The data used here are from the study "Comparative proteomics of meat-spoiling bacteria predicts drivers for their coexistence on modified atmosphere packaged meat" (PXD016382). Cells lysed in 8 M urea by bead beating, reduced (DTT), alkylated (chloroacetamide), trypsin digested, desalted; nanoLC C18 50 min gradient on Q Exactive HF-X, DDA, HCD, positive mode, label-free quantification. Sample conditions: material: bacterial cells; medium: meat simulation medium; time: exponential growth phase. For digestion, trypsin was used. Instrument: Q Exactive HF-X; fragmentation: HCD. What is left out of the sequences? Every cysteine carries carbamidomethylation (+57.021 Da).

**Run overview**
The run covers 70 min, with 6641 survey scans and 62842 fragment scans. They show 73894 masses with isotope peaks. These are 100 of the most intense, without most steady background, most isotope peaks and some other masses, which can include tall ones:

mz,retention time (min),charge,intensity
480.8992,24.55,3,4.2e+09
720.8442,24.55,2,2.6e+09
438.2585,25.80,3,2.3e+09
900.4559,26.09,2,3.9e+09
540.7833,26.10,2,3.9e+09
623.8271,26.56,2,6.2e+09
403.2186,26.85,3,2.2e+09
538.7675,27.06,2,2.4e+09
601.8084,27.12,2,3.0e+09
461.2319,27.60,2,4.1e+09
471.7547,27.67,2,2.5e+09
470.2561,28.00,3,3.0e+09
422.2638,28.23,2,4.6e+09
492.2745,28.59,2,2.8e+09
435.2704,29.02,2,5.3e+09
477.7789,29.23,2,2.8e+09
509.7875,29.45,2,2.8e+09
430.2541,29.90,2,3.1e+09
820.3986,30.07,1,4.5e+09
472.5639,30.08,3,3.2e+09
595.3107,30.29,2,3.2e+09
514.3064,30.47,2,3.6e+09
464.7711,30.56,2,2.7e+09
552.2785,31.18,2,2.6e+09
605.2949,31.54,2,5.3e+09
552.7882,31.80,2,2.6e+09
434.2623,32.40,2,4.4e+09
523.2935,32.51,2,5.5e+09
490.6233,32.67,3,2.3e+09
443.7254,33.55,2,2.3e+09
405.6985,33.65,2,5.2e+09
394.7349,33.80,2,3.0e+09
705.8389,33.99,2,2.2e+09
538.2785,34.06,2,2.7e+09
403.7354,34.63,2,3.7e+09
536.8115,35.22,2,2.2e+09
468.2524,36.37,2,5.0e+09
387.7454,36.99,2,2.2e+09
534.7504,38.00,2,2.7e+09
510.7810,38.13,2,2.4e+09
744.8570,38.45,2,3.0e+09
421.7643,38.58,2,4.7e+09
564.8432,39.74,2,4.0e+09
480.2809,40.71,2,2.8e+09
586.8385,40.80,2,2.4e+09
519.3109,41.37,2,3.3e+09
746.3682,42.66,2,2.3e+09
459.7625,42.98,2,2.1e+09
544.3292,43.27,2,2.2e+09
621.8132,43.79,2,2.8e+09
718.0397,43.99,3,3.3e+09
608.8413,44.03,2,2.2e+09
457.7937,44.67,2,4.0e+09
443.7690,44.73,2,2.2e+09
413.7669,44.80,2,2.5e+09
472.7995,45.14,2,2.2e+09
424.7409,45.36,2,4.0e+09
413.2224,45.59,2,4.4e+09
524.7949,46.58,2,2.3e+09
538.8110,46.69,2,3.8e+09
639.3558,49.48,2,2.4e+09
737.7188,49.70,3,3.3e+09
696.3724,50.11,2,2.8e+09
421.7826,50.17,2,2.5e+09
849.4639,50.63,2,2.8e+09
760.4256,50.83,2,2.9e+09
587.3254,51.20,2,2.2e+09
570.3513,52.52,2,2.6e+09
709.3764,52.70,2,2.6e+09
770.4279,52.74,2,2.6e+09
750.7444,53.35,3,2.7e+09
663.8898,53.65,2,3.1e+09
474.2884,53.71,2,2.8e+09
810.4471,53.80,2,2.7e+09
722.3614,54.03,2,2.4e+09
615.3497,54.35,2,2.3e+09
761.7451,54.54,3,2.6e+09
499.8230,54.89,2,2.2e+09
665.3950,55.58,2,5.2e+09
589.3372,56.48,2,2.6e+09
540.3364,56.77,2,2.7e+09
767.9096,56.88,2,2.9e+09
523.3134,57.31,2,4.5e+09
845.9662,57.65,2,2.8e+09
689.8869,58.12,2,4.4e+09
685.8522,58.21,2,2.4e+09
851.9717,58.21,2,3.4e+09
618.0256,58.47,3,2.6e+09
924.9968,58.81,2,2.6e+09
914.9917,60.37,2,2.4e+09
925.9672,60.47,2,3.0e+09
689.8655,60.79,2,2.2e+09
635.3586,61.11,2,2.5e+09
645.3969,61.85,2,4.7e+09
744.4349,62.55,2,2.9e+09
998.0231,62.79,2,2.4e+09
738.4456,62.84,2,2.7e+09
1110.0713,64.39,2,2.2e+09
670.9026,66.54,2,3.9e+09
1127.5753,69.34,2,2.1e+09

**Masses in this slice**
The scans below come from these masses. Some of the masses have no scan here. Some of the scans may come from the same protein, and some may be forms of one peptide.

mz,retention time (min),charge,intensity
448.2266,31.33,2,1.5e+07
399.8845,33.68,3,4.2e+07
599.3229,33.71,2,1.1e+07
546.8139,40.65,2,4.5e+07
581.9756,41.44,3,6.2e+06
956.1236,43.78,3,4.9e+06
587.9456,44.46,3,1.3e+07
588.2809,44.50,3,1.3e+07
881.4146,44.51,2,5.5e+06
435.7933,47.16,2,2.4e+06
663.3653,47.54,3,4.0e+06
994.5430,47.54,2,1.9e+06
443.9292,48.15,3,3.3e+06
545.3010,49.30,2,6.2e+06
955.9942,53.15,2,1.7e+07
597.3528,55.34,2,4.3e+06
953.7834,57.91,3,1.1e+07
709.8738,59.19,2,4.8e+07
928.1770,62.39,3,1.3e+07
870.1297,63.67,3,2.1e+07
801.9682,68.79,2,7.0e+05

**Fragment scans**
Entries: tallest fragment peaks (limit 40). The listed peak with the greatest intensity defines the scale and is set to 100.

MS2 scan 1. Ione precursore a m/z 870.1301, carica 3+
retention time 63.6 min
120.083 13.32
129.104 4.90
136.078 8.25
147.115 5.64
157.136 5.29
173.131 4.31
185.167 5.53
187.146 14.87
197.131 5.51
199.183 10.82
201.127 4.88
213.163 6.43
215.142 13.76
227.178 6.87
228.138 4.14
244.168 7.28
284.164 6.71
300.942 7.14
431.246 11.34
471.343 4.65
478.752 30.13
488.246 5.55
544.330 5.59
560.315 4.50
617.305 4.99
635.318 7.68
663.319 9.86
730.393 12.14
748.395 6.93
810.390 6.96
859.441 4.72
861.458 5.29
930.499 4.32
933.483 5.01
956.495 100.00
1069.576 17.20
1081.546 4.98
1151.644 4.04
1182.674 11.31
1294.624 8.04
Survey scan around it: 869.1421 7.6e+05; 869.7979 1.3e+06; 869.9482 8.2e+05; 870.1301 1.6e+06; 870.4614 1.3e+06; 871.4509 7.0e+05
Identified fragments: 147.115 -> y1, 431.246 -> y3, 544.330 -> y4, 730.393 -> y6, 859.441 -> y7, 956.495 -> y8, 478.752 -> y8++, 1069.576 -> y9, 1182.674 -> y10, 930.499 -> y16++, 215.142 -> b2, 488.246 -> b5, 635.318 -> b6, 748.395 -> b7, 933.483 -> b9, 129.104 -> y1-H2O, 197.131 -> b2-H2O, 284.164 -> b3-H2O, 617.305 -> b6-H2O, 1294.624 -> b12-H2O, 187.146 -> a2, 173.131 -> SI-CO internal, 199.183 -> IL-CO internal, 201.127 -> SI internal, 227.178 -> IL internal, 663.319 -> PEGEIH internal, 120.083 -> immonium F, 136.078 -> immonium Y
First choice: LTSADFIANYESILIPEGEIHFK with an M+1 precursor (99%)
Source protein: tRNA (guanine-N(7)-)-methyltransferase (trmB, A0AAW9JZK3)

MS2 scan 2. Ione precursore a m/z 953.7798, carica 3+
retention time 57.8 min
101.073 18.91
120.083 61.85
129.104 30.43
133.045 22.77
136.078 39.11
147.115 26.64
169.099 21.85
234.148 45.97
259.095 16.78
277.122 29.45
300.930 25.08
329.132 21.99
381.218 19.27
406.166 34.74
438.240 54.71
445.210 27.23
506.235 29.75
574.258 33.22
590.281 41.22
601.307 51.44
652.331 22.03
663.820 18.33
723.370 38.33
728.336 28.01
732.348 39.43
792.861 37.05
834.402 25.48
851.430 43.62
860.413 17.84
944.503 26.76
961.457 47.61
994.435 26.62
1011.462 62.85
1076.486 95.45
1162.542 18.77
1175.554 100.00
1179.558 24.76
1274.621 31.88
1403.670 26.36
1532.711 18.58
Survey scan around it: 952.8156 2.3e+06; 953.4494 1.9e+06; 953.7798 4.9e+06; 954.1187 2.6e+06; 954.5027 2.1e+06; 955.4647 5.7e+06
Identified fragments: 147.115 -> y1, 234.148 -> y2, 381.218 -> y3, 438.240 -> y4, 601.307 -> y5, 732.348 -> y6, 860.413 -> y7, 961.457 -> y8, 1076.486 -> y9, 1175.554 -> y10, 1274.621 -> y11, 1403.670 -> y12, 1532.711 -> y13, 652.331 -> b5, 723.370 -> b6, 851.430 -> b7, 1011.462 -> b8, 506.235 -> b8++, 1179.558 -> b10, 590.281 -> b10++, 663.820 -> b11++, 728.336 -> b12++, 792.861 -> b13++, 129.104 -> y1-H2O, 834.402 -> b7-NH3, 994.435 -> b8-NH3, 101.073 -> a1, 169.099 -> PA internal, 259.095 -> EE internal, 277.122 -> FE internal, 329.132 -> CPA internal, 406.166 -> FEE internal, 445.210 -> PAFE internal, 574.258 -> PAFEE internal, 120.083 -> immonium F, 133.045 -> immonium C(cam), 136.078 -> immonium Y
First choice: QHLCLAQCPAFEEVVDTQMYGFSK with an M+1 precursor (99%)
Source protein: YlaN family protein (RAK27_16795, A0AAW9JXJ4)

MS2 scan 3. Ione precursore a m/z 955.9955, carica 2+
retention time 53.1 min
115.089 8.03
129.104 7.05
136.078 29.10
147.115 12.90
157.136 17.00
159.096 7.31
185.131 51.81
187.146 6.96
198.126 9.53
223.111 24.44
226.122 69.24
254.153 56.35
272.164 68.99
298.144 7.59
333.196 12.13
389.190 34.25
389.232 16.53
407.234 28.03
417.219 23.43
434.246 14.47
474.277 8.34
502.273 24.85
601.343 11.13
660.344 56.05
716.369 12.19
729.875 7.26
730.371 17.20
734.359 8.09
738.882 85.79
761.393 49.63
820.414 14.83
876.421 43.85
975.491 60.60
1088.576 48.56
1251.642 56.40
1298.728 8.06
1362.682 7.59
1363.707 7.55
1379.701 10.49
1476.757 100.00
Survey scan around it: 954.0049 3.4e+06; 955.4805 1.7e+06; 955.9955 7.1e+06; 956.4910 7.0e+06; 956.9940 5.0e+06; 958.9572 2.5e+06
Identified fragments: 147.115 -> y1, 333.196 -> y2, 434.246 -> y3, 761.393 -> y6, 876.421 -> y7, 975.491 -> y8, 1088.576 -> y9, 1379.701 -> y11, 1476.757 -> y12, 738.882 -> y12++, 820.414 -> y13++, 185.131 -> b2, 272.164 -> b3, 660.344 -> b6, 1251.642 -> b11, 129.104 -> y1-H2O, 1362.682 -> y11-NH3, 729.875 -> y12-H2O++, 730.371 -> y12-NH3++, 254.153 -> b3-H2O, 417.219 -> b4-H2O, 157.136 -> a2, 198.126 -> PQ-CO internal, 226.122 -> PQ internal, 389.190 -> YPQ internal, 502.273 -> PQYI internal, 601.343 -> PQYIV internal, 716.369 -> PQYIVD internal, 136.078 -> immonium Y, 159.096 -> immonium W
First choice: IASYPQYIVDTPETWK (99%)
Source protein: tRNA (guanine-N(7)-)-methyltransferase (trmB, A0AAW9JZK3)

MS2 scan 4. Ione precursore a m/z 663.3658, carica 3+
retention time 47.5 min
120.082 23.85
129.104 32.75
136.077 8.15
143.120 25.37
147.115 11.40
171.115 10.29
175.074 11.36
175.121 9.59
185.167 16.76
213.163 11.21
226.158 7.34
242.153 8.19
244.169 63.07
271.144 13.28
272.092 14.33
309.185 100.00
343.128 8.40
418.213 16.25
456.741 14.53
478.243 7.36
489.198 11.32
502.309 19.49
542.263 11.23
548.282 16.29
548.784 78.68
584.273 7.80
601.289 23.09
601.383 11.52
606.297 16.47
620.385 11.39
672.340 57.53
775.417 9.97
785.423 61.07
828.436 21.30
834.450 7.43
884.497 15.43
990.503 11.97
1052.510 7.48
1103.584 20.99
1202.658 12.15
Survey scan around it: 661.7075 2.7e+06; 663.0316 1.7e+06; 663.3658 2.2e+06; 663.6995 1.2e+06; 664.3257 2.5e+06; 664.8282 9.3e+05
Identified fragments: 147.115 -> y1, 244.169 -> y2, 672.340 -> y6, 785.423 -> y7, 884.497 -> y8, 489.198 -> b5, 990.503 -> b9, 1103.584 -> b10, 1202.658 -> b11, 129.104 -> y1-H2O, 226.158 -> y2-H2O, 272.092 -> b3-H2O, 343.128 -> b4-H2O, 584.273 -> b6-H2O, 175.074 -> a2, 502.309 -> IKPY internal, 136.077 -> immonium Y
First choice: DSSAQIKPYLVIANQDPK with an M+1 precursor (90%)
Source protein: Glycoside hydrolase family 125 protein (RAK27_00135, A0AAW9JZU9)

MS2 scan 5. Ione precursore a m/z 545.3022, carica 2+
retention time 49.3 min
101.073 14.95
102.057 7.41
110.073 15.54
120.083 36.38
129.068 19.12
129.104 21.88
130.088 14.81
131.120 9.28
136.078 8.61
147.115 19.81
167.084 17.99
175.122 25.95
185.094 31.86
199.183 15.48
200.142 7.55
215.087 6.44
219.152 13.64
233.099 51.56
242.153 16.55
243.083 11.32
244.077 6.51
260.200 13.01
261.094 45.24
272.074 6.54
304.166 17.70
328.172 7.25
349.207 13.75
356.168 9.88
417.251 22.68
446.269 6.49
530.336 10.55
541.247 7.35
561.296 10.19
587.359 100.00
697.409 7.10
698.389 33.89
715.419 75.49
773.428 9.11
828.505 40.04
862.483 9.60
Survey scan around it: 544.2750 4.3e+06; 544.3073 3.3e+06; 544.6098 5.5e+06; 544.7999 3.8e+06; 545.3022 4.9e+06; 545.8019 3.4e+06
Identified fragments: 175.122 -> y1, 304.166 -> y2, 417.251 -> y3, 530.336 -> y4, 587.359 -> y5, 715.419 -> y6, 828.505 -> y7, 261.094 -> b2, 697.409 -> y6-H2O, 698.389 -> y6-NH3, 349.207 -> y6-H2O++, 243.083 -> b2-H2O, 356.168 -> b3-H2O, 541.247 -> b5-H2O, 102.057 -> a1, 233.099 -> a2, 242.153 -> IQ internal, 101.073 -> immonium Q
First choice: EMIQGLLER with an M+1 precursor (99%)
Source protein: Glycoside hydrolase family 125 protein (RAK27_00135, A0AAW9JZU9)

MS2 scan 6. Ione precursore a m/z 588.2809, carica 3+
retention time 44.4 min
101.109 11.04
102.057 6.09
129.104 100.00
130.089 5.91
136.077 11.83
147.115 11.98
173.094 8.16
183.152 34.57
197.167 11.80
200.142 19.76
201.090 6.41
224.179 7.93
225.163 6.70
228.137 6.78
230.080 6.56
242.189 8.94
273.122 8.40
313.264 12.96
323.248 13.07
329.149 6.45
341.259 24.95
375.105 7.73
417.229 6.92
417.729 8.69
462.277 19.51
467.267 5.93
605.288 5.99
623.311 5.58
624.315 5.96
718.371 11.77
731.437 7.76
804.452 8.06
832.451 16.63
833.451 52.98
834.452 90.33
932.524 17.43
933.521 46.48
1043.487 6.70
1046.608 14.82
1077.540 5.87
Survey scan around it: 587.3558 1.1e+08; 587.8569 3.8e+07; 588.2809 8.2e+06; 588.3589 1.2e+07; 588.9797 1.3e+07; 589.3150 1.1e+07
Identified fragments: 147.115 -> y1, 1043.487 -> y8, 228.137 -> b2, 129.104 -> y1-H2O, 200.142 -> a2, 102.057 -> immonium E, 136.077 -> immonium Y
First choice: NLNDVYTEMYDEKK with an M+1 precursor (45%); something else (55%)
Source protein: YlaN family protein (RAK27_16795, A0AAW9JXJ4), if the peptide is right

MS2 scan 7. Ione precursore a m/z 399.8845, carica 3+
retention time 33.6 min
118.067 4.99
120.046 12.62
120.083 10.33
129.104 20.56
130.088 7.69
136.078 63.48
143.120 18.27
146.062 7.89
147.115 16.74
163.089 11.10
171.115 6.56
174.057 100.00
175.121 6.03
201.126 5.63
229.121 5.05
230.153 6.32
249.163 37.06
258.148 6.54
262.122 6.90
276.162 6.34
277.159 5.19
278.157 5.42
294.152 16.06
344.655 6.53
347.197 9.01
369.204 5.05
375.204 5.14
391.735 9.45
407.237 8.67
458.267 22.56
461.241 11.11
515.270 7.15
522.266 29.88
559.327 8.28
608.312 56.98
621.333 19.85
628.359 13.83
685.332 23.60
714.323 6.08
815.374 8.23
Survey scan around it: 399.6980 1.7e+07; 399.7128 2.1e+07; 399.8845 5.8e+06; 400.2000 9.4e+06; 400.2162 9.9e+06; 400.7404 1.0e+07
Identified fragments: 175.121 -> y1, 369.204 -> y3, 714.323 -> y6, 815.374 -> y7, 171.115 -> b2, 143.120 -> a2
First choice: IGVLTDTEGHR (85%); something else (15%)
Source protein: YlaN family protein (RAK27_16795, A0AAW9JXJ4)

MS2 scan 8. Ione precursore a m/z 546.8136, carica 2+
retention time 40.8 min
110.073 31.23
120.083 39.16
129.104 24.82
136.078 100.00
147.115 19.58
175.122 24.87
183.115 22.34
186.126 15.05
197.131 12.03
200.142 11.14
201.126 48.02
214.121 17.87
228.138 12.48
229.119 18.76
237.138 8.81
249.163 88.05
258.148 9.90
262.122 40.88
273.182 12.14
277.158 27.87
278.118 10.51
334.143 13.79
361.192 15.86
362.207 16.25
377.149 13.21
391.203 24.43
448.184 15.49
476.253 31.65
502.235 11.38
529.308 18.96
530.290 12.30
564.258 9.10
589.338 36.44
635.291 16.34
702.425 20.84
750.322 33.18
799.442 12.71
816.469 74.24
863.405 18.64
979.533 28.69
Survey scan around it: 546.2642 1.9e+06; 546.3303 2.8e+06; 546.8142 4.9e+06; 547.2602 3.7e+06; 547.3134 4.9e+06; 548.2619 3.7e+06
Identified fragments: 147.115 -> y1, 362.207 -> y3, 476.253 -> y4, 589.338 -> y5, 702.425 -> y6, 816.469 -> y7, 979.533 -> y8, 277.158 -> b2, 391.203 -> b3, 129.104 -> y1-H2O, 258.148 -> y2-NH3, 799.442 -> y7-NH3, 249.163 -> a2, 200.142 -> NL-CO internal, 228.138 -> NL internal, 278.118 -> YN internal, 136.078 -> immonium Y
First choice: IYNLINSQK (99%)
Source protein: YlaN family protein (RAK27_16795, A0AAW9JXJ4)

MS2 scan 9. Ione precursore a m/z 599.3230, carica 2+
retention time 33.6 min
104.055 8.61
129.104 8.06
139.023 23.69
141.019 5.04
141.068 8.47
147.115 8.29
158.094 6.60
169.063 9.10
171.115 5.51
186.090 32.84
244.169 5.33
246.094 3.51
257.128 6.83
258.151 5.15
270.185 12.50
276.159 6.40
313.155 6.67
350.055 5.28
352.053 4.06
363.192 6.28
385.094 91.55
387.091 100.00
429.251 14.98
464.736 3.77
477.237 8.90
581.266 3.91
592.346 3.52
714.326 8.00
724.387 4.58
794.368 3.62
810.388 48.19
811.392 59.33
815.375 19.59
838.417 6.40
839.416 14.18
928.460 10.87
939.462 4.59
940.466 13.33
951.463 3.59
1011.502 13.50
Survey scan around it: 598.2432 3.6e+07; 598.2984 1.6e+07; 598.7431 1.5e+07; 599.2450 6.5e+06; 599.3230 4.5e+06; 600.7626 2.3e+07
The same neutral mass as scan 7, in a different charge state and at about the same time. Recurring here: scan 7's b2, y6 and y7.
Identified fragments: 714.326 -> y6, 815.375 -> y7, 928.460 -> y8, 464.736 -> y8++, 171.115 -> b2, 270.185 -> b3, 158.094 -> y1-NH3
First choice: IGVLTDTEGHR (90%)
Source protein: YlaN family protein (RAK27_16795, A0AAW9JXJ4)

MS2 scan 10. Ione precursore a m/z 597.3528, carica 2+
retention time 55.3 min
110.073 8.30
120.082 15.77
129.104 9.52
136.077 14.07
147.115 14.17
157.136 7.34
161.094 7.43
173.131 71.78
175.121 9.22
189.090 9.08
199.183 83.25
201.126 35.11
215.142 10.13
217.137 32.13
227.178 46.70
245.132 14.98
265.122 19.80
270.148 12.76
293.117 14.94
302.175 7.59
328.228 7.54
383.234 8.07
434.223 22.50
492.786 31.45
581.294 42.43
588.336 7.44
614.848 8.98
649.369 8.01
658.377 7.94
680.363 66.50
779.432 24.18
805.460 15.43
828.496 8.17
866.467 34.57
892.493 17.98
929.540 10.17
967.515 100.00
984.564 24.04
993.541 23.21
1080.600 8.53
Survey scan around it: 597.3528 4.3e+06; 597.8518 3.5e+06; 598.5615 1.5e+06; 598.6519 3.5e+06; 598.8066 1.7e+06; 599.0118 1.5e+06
Identified fragments: 175.121 -> y1, 434.223 -> y4, 581.294 -> y5, 680.363 -> y6, 779.432 -> y7, 866.467 -> y8, 967.515 -> y9, 1080.600 -> y10, 227.178 -> b2, 328.228 -> b3, 199.183 -> a2, 588.336 -> precursor-H2O++, 161.094 -> TS-CO internal, 189.090 -> TS internal, 215.142 -> LT internal, 302.175 -> LTS internal, 120.082 -> immonium F
First choice: ILTSVVFGMAR (90%)
Source protein: Phosphate transport system permease protein (pstC, A0AAW9K1V0)

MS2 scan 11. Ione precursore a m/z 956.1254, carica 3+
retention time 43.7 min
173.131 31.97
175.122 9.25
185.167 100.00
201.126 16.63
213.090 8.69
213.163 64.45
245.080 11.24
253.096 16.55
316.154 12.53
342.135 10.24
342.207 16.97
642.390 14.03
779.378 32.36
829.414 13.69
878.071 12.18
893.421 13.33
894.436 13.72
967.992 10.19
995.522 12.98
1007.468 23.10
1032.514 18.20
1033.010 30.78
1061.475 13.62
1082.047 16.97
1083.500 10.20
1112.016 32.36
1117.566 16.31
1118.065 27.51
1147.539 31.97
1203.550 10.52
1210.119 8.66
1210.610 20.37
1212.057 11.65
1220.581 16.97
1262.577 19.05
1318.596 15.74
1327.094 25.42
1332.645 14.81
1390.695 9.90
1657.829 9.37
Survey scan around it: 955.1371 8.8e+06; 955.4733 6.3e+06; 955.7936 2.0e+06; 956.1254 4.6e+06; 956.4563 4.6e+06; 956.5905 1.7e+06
Identified fragments: 175.122 -> y1, 779.378 -> y6, 893.421 -> y7, 1007.468 -> y8, 1220.581 -> y10, 1390.695 -> y12, 1083.500 -> y18++, 1112.016 -> y19++, 1147.539 -> y20++, 1212.057 -> y21++, 1262.577 -> y22++, 1327.094 -> y23++, 213.163 -> b2, 342.207 -> b3, 1203.550 -> y10-NH3, 1318.596 -> y23-NH3++, 185.167 -> a2
First choice: LVETEAGTNYMHEGINVNNPNEYTR with an M+1 precursor (99%)
Source protein: Glycoside hydrolase family 125 protein (RAK27_00135, A0AAW9JZU9)

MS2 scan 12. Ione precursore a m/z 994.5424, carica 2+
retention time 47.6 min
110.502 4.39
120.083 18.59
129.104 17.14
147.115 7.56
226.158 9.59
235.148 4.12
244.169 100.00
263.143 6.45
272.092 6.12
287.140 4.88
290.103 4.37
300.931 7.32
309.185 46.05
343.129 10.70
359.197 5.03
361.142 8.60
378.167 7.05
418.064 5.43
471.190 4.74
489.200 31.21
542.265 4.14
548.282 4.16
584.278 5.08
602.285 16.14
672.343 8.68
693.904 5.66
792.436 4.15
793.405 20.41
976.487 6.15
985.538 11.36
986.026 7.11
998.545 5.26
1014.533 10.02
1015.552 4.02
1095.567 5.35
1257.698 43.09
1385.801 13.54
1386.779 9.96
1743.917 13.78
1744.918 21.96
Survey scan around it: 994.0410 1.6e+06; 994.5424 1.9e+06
Identified fragments: 147.115 -> y1, 244.169 -> y2, 359.197 -> y3, 672.343 -> y6, 1257.698 -> y11, 1385.801 -> y12, 290.103 -> b3, 361.142 -> b4, 489.200 -> b5, 602.285 -> b6, 1386.779 -> b13, 693.904 -> b13++, 1743.917 -> b16, 129.104 -> y1-H2O, 226.158 -> y2-H2O, 272.092 -> b3-H2O, 343.129 -> b4-H2O, 471.190 -> b5-H2O, 584.278 -> b6-H2O, 985.538 -> precursor-NH3++, 287.140 -> SAQ internal, 1744.918 -> b16 isotope
First choice: DSSAQIKPYLVIANQDPK with an M+1 precursor (99%)
Source protein: Glycoside hydrolase family 125 protein (RAK27_00135, A0AAW9JZU9)

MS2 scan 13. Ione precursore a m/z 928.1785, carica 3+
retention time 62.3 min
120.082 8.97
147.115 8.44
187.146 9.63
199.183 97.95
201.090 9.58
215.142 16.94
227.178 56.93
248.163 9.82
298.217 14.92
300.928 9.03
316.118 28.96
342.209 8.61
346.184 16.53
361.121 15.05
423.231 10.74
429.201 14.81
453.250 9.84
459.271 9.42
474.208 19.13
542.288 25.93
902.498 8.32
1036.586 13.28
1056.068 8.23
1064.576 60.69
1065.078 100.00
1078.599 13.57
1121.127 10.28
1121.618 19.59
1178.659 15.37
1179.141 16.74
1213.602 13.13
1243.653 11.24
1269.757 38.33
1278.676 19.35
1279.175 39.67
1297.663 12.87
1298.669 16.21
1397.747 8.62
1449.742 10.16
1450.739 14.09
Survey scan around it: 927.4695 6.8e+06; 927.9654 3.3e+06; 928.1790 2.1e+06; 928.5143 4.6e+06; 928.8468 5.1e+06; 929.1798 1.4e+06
Identified fragments: 147.115 -> y1, 423.231 -> y3, 1213.602 -> y11, 1449.742 -> y13, 1064.576 -> y19++, 1121.127 -> y20++, 1278.676 -> y23++, 227.178 -> b2, 298.217 -> b3, 542.288 -> b5, 1056.068 -> y19-NH3++, 199.183 -> a2, 316.118 -> AED internal, 429.201 -> IAED internal, 453.250 -> PNLQ internal, 120.082 -> immonium F, 1065.078 -> y19++ isotope, 1279.175 -> y23++ isotope, 1450.739 -> y13 isotope
First choice: LIAEDLPNLQLLHVNGGALSQYFEK (90%)
Source protein: tRNA (guanine-N(7)-)-methyltransferase (trmB, A0AAW9JZK3)

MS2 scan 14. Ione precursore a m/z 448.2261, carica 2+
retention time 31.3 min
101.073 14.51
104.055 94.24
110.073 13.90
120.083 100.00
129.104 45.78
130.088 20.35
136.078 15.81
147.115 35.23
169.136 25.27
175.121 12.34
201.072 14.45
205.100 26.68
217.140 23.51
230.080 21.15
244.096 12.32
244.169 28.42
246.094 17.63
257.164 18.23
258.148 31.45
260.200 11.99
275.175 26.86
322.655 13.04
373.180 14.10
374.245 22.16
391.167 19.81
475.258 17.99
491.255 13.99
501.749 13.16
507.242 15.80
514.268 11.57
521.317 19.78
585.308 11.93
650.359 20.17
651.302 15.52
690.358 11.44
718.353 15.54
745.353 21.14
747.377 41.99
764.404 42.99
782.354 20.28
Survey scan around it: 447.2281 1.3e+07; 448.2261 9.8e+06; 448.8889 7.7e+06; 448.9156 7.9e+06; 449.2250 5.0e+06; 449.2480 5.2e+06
Identified fragments: 147.115 -> y1, 275.175 -> y2, 374.245 -> y3, 521.317 -> y4, 650.359 -> y5, 764.404 -> y6, 246.094 -> b2, 129.104 -> y1-H2O, 130.088 -> y1-NH3, 257.164 -> y2-H2O, 258.148 -> y2-NH3, 747.377 -> y6-NH3, 244.096 -> NE internal, 391.167 -> NEF internal, 101.073 -> immonium Q, 104.055 -> immonium M, 120.083 -> immonium F
First choice: MNEFVQK (99%)
Source protein: YlaN family protein (RAK27_16795, A0AAW9JXJ4)

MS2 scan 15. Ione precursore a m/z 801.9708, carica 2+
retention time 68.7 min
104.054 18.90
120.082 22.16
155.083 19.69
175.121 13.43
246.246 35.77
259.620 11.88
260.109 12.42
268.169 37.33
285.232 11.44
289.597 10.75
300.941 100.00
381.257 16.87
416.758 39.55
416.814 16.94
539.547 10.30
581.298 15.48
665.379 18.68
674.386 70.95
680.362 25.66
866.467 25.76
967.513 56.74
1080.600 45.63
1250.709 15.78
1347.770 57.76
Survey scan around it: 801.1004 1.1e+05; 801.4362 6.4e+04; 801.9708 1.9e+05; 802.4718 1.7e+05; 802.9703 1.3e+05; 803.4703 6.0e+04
Compared with scan 10, the neutral mass is about 409.24 Da heavier. The peaks in common include that scan's y1, y5, y6, y8, y9 and y10.
Identified fragments: 175.121 -> y1, 581.298 -> y5, 680.362 -> y6, 866.467 -> y8, 967.513 -> y9, 1080.600 -> y10, 1250.709 -> y12, 1347.770 -> y13, 674.386 -> y13++, 665.379 -> y13-H2O++, 155.083 -> PG internal, 260.109 -> GMA internal, 268.169 -> IPG internal, 381.257 -> IPGI internal, 104.054 -> immonium M, 120.082 -> immonium F
First choice: AAIPGILTSVVFGMAR (98%)
Source protein: Phosphate transport system permease protein (pstC, A0AAW9K1V0)

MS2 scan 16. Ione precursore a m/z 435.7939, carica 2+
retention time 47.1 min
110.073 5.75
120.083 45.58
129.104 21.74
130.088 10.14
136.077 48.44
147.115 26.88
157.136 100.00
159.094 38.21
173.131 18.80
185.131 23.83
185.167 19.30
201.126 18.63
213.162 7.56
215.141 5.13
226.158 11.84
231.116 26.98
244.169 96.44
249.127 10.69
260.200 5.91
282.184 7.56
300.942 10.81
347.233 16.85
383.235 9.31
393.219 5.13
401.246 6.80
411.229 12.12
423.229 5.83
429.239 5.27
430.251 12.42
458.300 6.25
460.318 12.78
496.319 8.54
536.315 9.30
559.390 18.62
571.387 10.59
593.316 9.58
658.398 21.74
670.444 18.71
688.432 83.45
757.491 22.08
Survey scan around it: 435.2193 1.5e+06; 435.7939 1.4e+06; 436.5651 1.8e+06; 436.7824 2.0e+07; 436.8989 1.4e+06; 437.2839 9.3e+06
Identified fragments: 147.115 -> y1, 244.169 -> y2, 458.300 -> y4, 571.387 -> y5, 757.491 -> y7, 201.126 -> b2, 129.104 -> y1-H2O, 130.088 -> y1-NH3, 226.158 -> y2-H2O, 282.184 -> b3-H2O, 496.319 -> b5-H2O, 173.131 -> a2, 401.246 -> SVIT internal
First choice: ISVITIPK (99%)
Source protein: Flagellar protein FlbD (RAK27_05110, A0AAW9K453)

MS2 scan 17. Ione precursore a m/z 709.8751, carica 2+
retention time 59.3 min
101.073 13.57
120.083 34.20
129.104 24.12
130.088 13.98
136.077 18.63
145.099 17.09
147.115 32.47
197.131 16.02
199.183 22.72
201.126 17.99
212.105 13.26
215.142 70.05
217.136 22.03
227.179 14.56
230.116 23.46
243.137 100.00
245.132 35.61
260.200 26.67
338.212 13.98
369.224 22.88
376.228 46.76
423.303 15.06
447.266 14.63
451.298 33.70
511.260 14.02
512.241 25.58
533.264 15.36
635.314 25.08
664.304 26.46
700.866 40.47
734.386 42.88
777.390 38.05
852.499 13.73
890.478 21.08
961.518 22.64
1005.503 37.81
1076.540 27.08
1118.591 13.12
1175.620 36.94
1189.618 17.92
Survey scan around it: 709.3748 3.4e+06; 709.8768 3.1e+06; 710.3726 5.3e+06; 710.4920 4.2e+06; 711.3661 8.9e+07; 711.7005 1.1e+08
Identified fragments: 147.115 -> y1, 533.264 -> y5, 664.304 -> y6, 777.390 -> y7, 890.478 -> y8, 1005.503 -> y9, 1118.591 -> y10, 1189.618 -> y11, 230.116 -> b2, 129.104 -> y1-H2O, 130.088 -> y1-NH3, 212.105 -> b2-H2O, 511.260 -> b5-H2O, 512.241 -> b5-NH3, 101.073 -> a1, 700.866 -> precursor-H2O++
First choice: QTALDILMADAEK (99%)
Source protein: YlaN family protein (RAK27_16795, A0AAW9JXJ4)
Likely also present: IEVDNIVMEEVK (2+), giving 243.137 -> b2, 635.314 -> y5, 734.386 -> y6, 961.518 -> y8, 1076.540 -> y9, 1175.620 -> y10

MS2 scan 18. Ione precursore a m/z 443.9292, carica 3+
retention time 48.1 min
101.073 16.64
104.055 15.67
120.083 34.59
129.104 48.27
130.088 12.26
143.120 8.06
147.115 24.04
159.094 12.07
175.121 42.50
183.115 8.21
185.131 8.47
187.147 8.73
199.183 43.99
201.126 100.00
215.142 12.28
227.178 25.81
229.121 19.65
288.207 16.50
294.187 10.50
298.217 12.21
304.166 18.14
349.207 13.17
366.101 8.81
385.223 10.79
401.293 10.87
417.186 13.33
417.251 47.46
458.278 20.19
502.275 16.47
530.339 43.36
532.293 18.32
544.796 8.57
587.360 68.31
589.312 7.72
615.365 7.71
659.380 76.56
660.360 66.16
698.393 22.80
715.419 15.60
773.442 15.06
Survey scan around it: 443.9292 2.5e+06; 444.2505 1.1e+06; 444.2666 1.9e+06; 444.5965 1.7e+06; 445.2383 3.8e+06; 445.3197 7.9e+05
Identified fragments: 175.121 -> y1, 304.166 -> y2, 417.251 -> y3, 530.339 -> y4, 587.360 -> y5, 715.419 -> y6, 544.796 -> y9++, 502.275 -> b4, 615.365 -> b5, 698.393 -> y6-NH3, 349.207 -> y6-H2O++, 101.073 -> immonium Q, 104.055 -> immonium M
First choice: IKEMIQGLLER (99%)
Source protein: Glycoside hydrolase family 125 protein (RAK27_00135, A0AAW9JZU9)

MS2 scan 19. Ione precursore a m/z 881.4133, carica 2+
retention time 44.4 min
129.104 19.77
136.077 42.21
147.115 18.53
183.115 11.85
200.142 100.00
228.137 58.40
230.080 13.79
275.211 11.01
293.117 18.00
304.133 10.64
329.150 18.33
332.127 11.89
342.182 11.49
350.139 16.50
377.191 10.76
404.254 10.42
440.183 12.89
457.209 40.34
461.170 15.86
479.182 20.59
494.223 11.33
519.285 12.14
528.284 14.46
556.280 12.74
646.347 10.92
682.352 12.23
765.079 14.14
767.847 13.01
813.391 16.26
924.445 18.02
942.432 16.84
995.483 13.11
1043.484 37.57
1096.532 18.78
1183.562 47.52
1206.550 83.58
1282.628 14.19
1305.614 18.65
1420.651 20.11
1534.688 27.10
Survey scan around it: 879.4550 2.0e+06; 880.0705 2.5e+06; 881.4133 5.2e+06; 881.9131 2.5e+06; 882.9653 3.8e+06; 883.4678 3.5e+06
Identified fragments: 147.115 -> y1, 275.211 -> y2, 404.254 -> y3, 519.285 -> y4, 682.352 -> y5, 813.391 -> y6, 942.432 -> y7, 1043.484 -> y8, 1206.550 -> y9, 1305.614 -> y10, 1420.651 -> y11, 1534.688 -> y12, 767.847 -> y12++, 228.137 -> b2, 342.182 -> b3, 457.209 -> b4, 556.280 -> b5, 129.104 -> y1-H2O, 440.183 -> b4-NH3, 200.142 -> a2, 528.284 -> a5, 230.080 -> ND internal, 329.150 -> NDV internal, 136.077 -> immonium Y
First choice: NLNDVYTEMYDEKK (99%)
Source protein: YlaN family protein (RAK27_16795, A0AAW9JXJ4)

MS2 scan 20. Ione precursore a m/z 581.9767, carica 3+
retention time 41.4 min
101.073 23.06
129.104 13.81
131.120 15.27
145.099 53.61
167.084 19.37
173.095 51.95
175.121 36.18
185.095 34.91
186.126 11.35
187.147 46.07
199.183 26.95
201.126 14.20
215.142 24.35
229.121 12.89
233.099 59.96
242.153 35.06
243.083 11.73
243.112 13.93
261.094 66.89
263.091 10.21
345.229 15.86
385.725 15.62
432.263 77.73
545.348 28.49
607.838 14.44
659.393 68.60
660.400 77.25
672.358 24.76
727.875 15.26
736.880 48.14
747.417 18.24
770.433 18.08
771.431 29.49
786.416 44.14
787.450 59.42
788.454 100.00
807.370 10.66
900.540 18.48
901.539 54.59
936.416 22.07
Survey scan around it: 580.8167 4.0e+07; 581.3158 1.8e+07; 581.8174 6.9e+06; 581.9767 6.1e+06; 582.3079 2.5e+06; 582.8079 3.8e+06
Identified fragments: 175.121 -> y1, 607.838 -> y10++, 672.358 -> y11++, 736.880 -> y12++, 786.416 -> y13++, 173.095 -> b2, 770.433 -> y6-H2O, 727.875 -> y12-H2O++, 145.099 -> a2, 101.073 -> immonium Q
First choice: TAVEEANQLKEEINR (90%)
Source protein: Glycoside hydrolase family 125 protein (RAK27_00135, A0AAW9JZU9)

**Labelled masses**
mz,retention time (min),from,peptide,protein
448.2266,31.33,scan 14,MNEFVQK,YlaN family protein (A0AAW9JXJ4)
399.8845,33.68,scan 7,IGVLTDTEGHR,YlaN family protein (A0AAW9JXJ4)
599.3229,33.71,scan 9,IGVLTDTEGHR,YlaN family protein (A0AAW9JXJ4)
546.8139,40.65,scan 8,IYNLINSQK,YlaN family protein (A0AAW9JXJ4)
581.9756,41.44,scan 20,TAVEEANQLKEEINR,Glycoside hydrolase family 125 protein (A0AAW9JZU9)
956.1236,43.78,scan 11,LVETEAGTNYMHEGINVNNPNEYTR with an M+1 precursor,Glycoside hydrolase family 125 protein (A0AAW9JZU9)
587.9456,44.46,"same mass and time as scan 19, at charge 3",NLNDVYTEMYDEKK,YlaN family protein (A0AAW9JXJ4)
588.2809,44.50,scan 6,NLNDVYTEMYDEKK with an M+1 precursor (only a guess),"YlaN family protein (A0AAW9JXJ4), if the peptide is right"
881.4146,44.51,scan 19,NLNDVYTEMYDEKK,YlaN family protein (A0AAW9JXJ4)
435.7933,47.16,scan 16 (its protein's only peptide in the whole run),ISVITIPK,Flagellar protein FlbD (A0AAW9K453) (rests on one peptide)
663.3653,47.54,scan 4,DSSAQIKPYLVIANQDPK with an M+1 precursor,Glycoside hydrolase family 125 protein (A0AAW9JZU9)
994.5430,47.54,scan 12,DSSAQIKPYLVIANQDPK with an M+1 precursor,Glycoside hydrolase family 125 protein (A0AAW9JZU9)
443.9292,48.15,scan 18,IKEMIQGLLER,Glycoside hydrolase family 125 protein (A0AAW9JZU9)
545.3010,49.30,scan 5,EMIQGLLER with an M+1 precursor,Glycoside hydrolase family 125 protein (A0AAW9JZU9)
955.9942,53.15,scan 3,IASYPQYIVDTPETWK,trmB
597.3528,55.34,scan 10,ILTSVVFGMAR,pstC
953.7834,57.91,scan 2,QHLCLAQCPAFEEVVDTQMYGFSK with an M+1 precursor,YlaN family protein (A0AAW9JXJ4)
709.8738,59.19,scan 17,QTALDILMADAEK,YlaN family protein (A0AAW9JXJ4)
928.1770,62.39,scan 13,LIAEDLPNLQLLHVNGGALSQYFEK,trmB
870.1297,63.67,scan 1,LTSADFIANYESILIPEGEIHFK with an M+1 precursor,trmB
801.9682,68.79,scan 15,AAIPGILTSVVFGMAR,pstC

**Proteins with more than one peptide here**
- Scans 1, 3 and 13: 3 peptides of tRNA (guanine-N(7)-)-methyltransferase (trmB, A0AAW9JZK3). These scans cover residues 13-28, 82-106 and 130-152 of its 214 residues.
- Scans 2, 7, 8, 9, 14, 17 and 19: 6 peptides of YlaN family protein (RAK27_16795, A0AAW9JXJ4). These scans cover residues 1-53, 61-71 and 79-92 of its 95 residues. Scan 6 may belong here too.
- Scans 4, 5, 11, 12, 18 and 20: 5 peptides of Glycoside hydrolase family 125 protein (RAK27_00135, A0AAW9JZU9). These scans cover residues 64-92, 252-266 and 378-402 of its 422 residues.
- Scans 10 and 15: 2 peptides of Phosphate transport system permease protein (pstC, A0AAW9K1V0). These scans cover residues 213-228 of its 306 residues.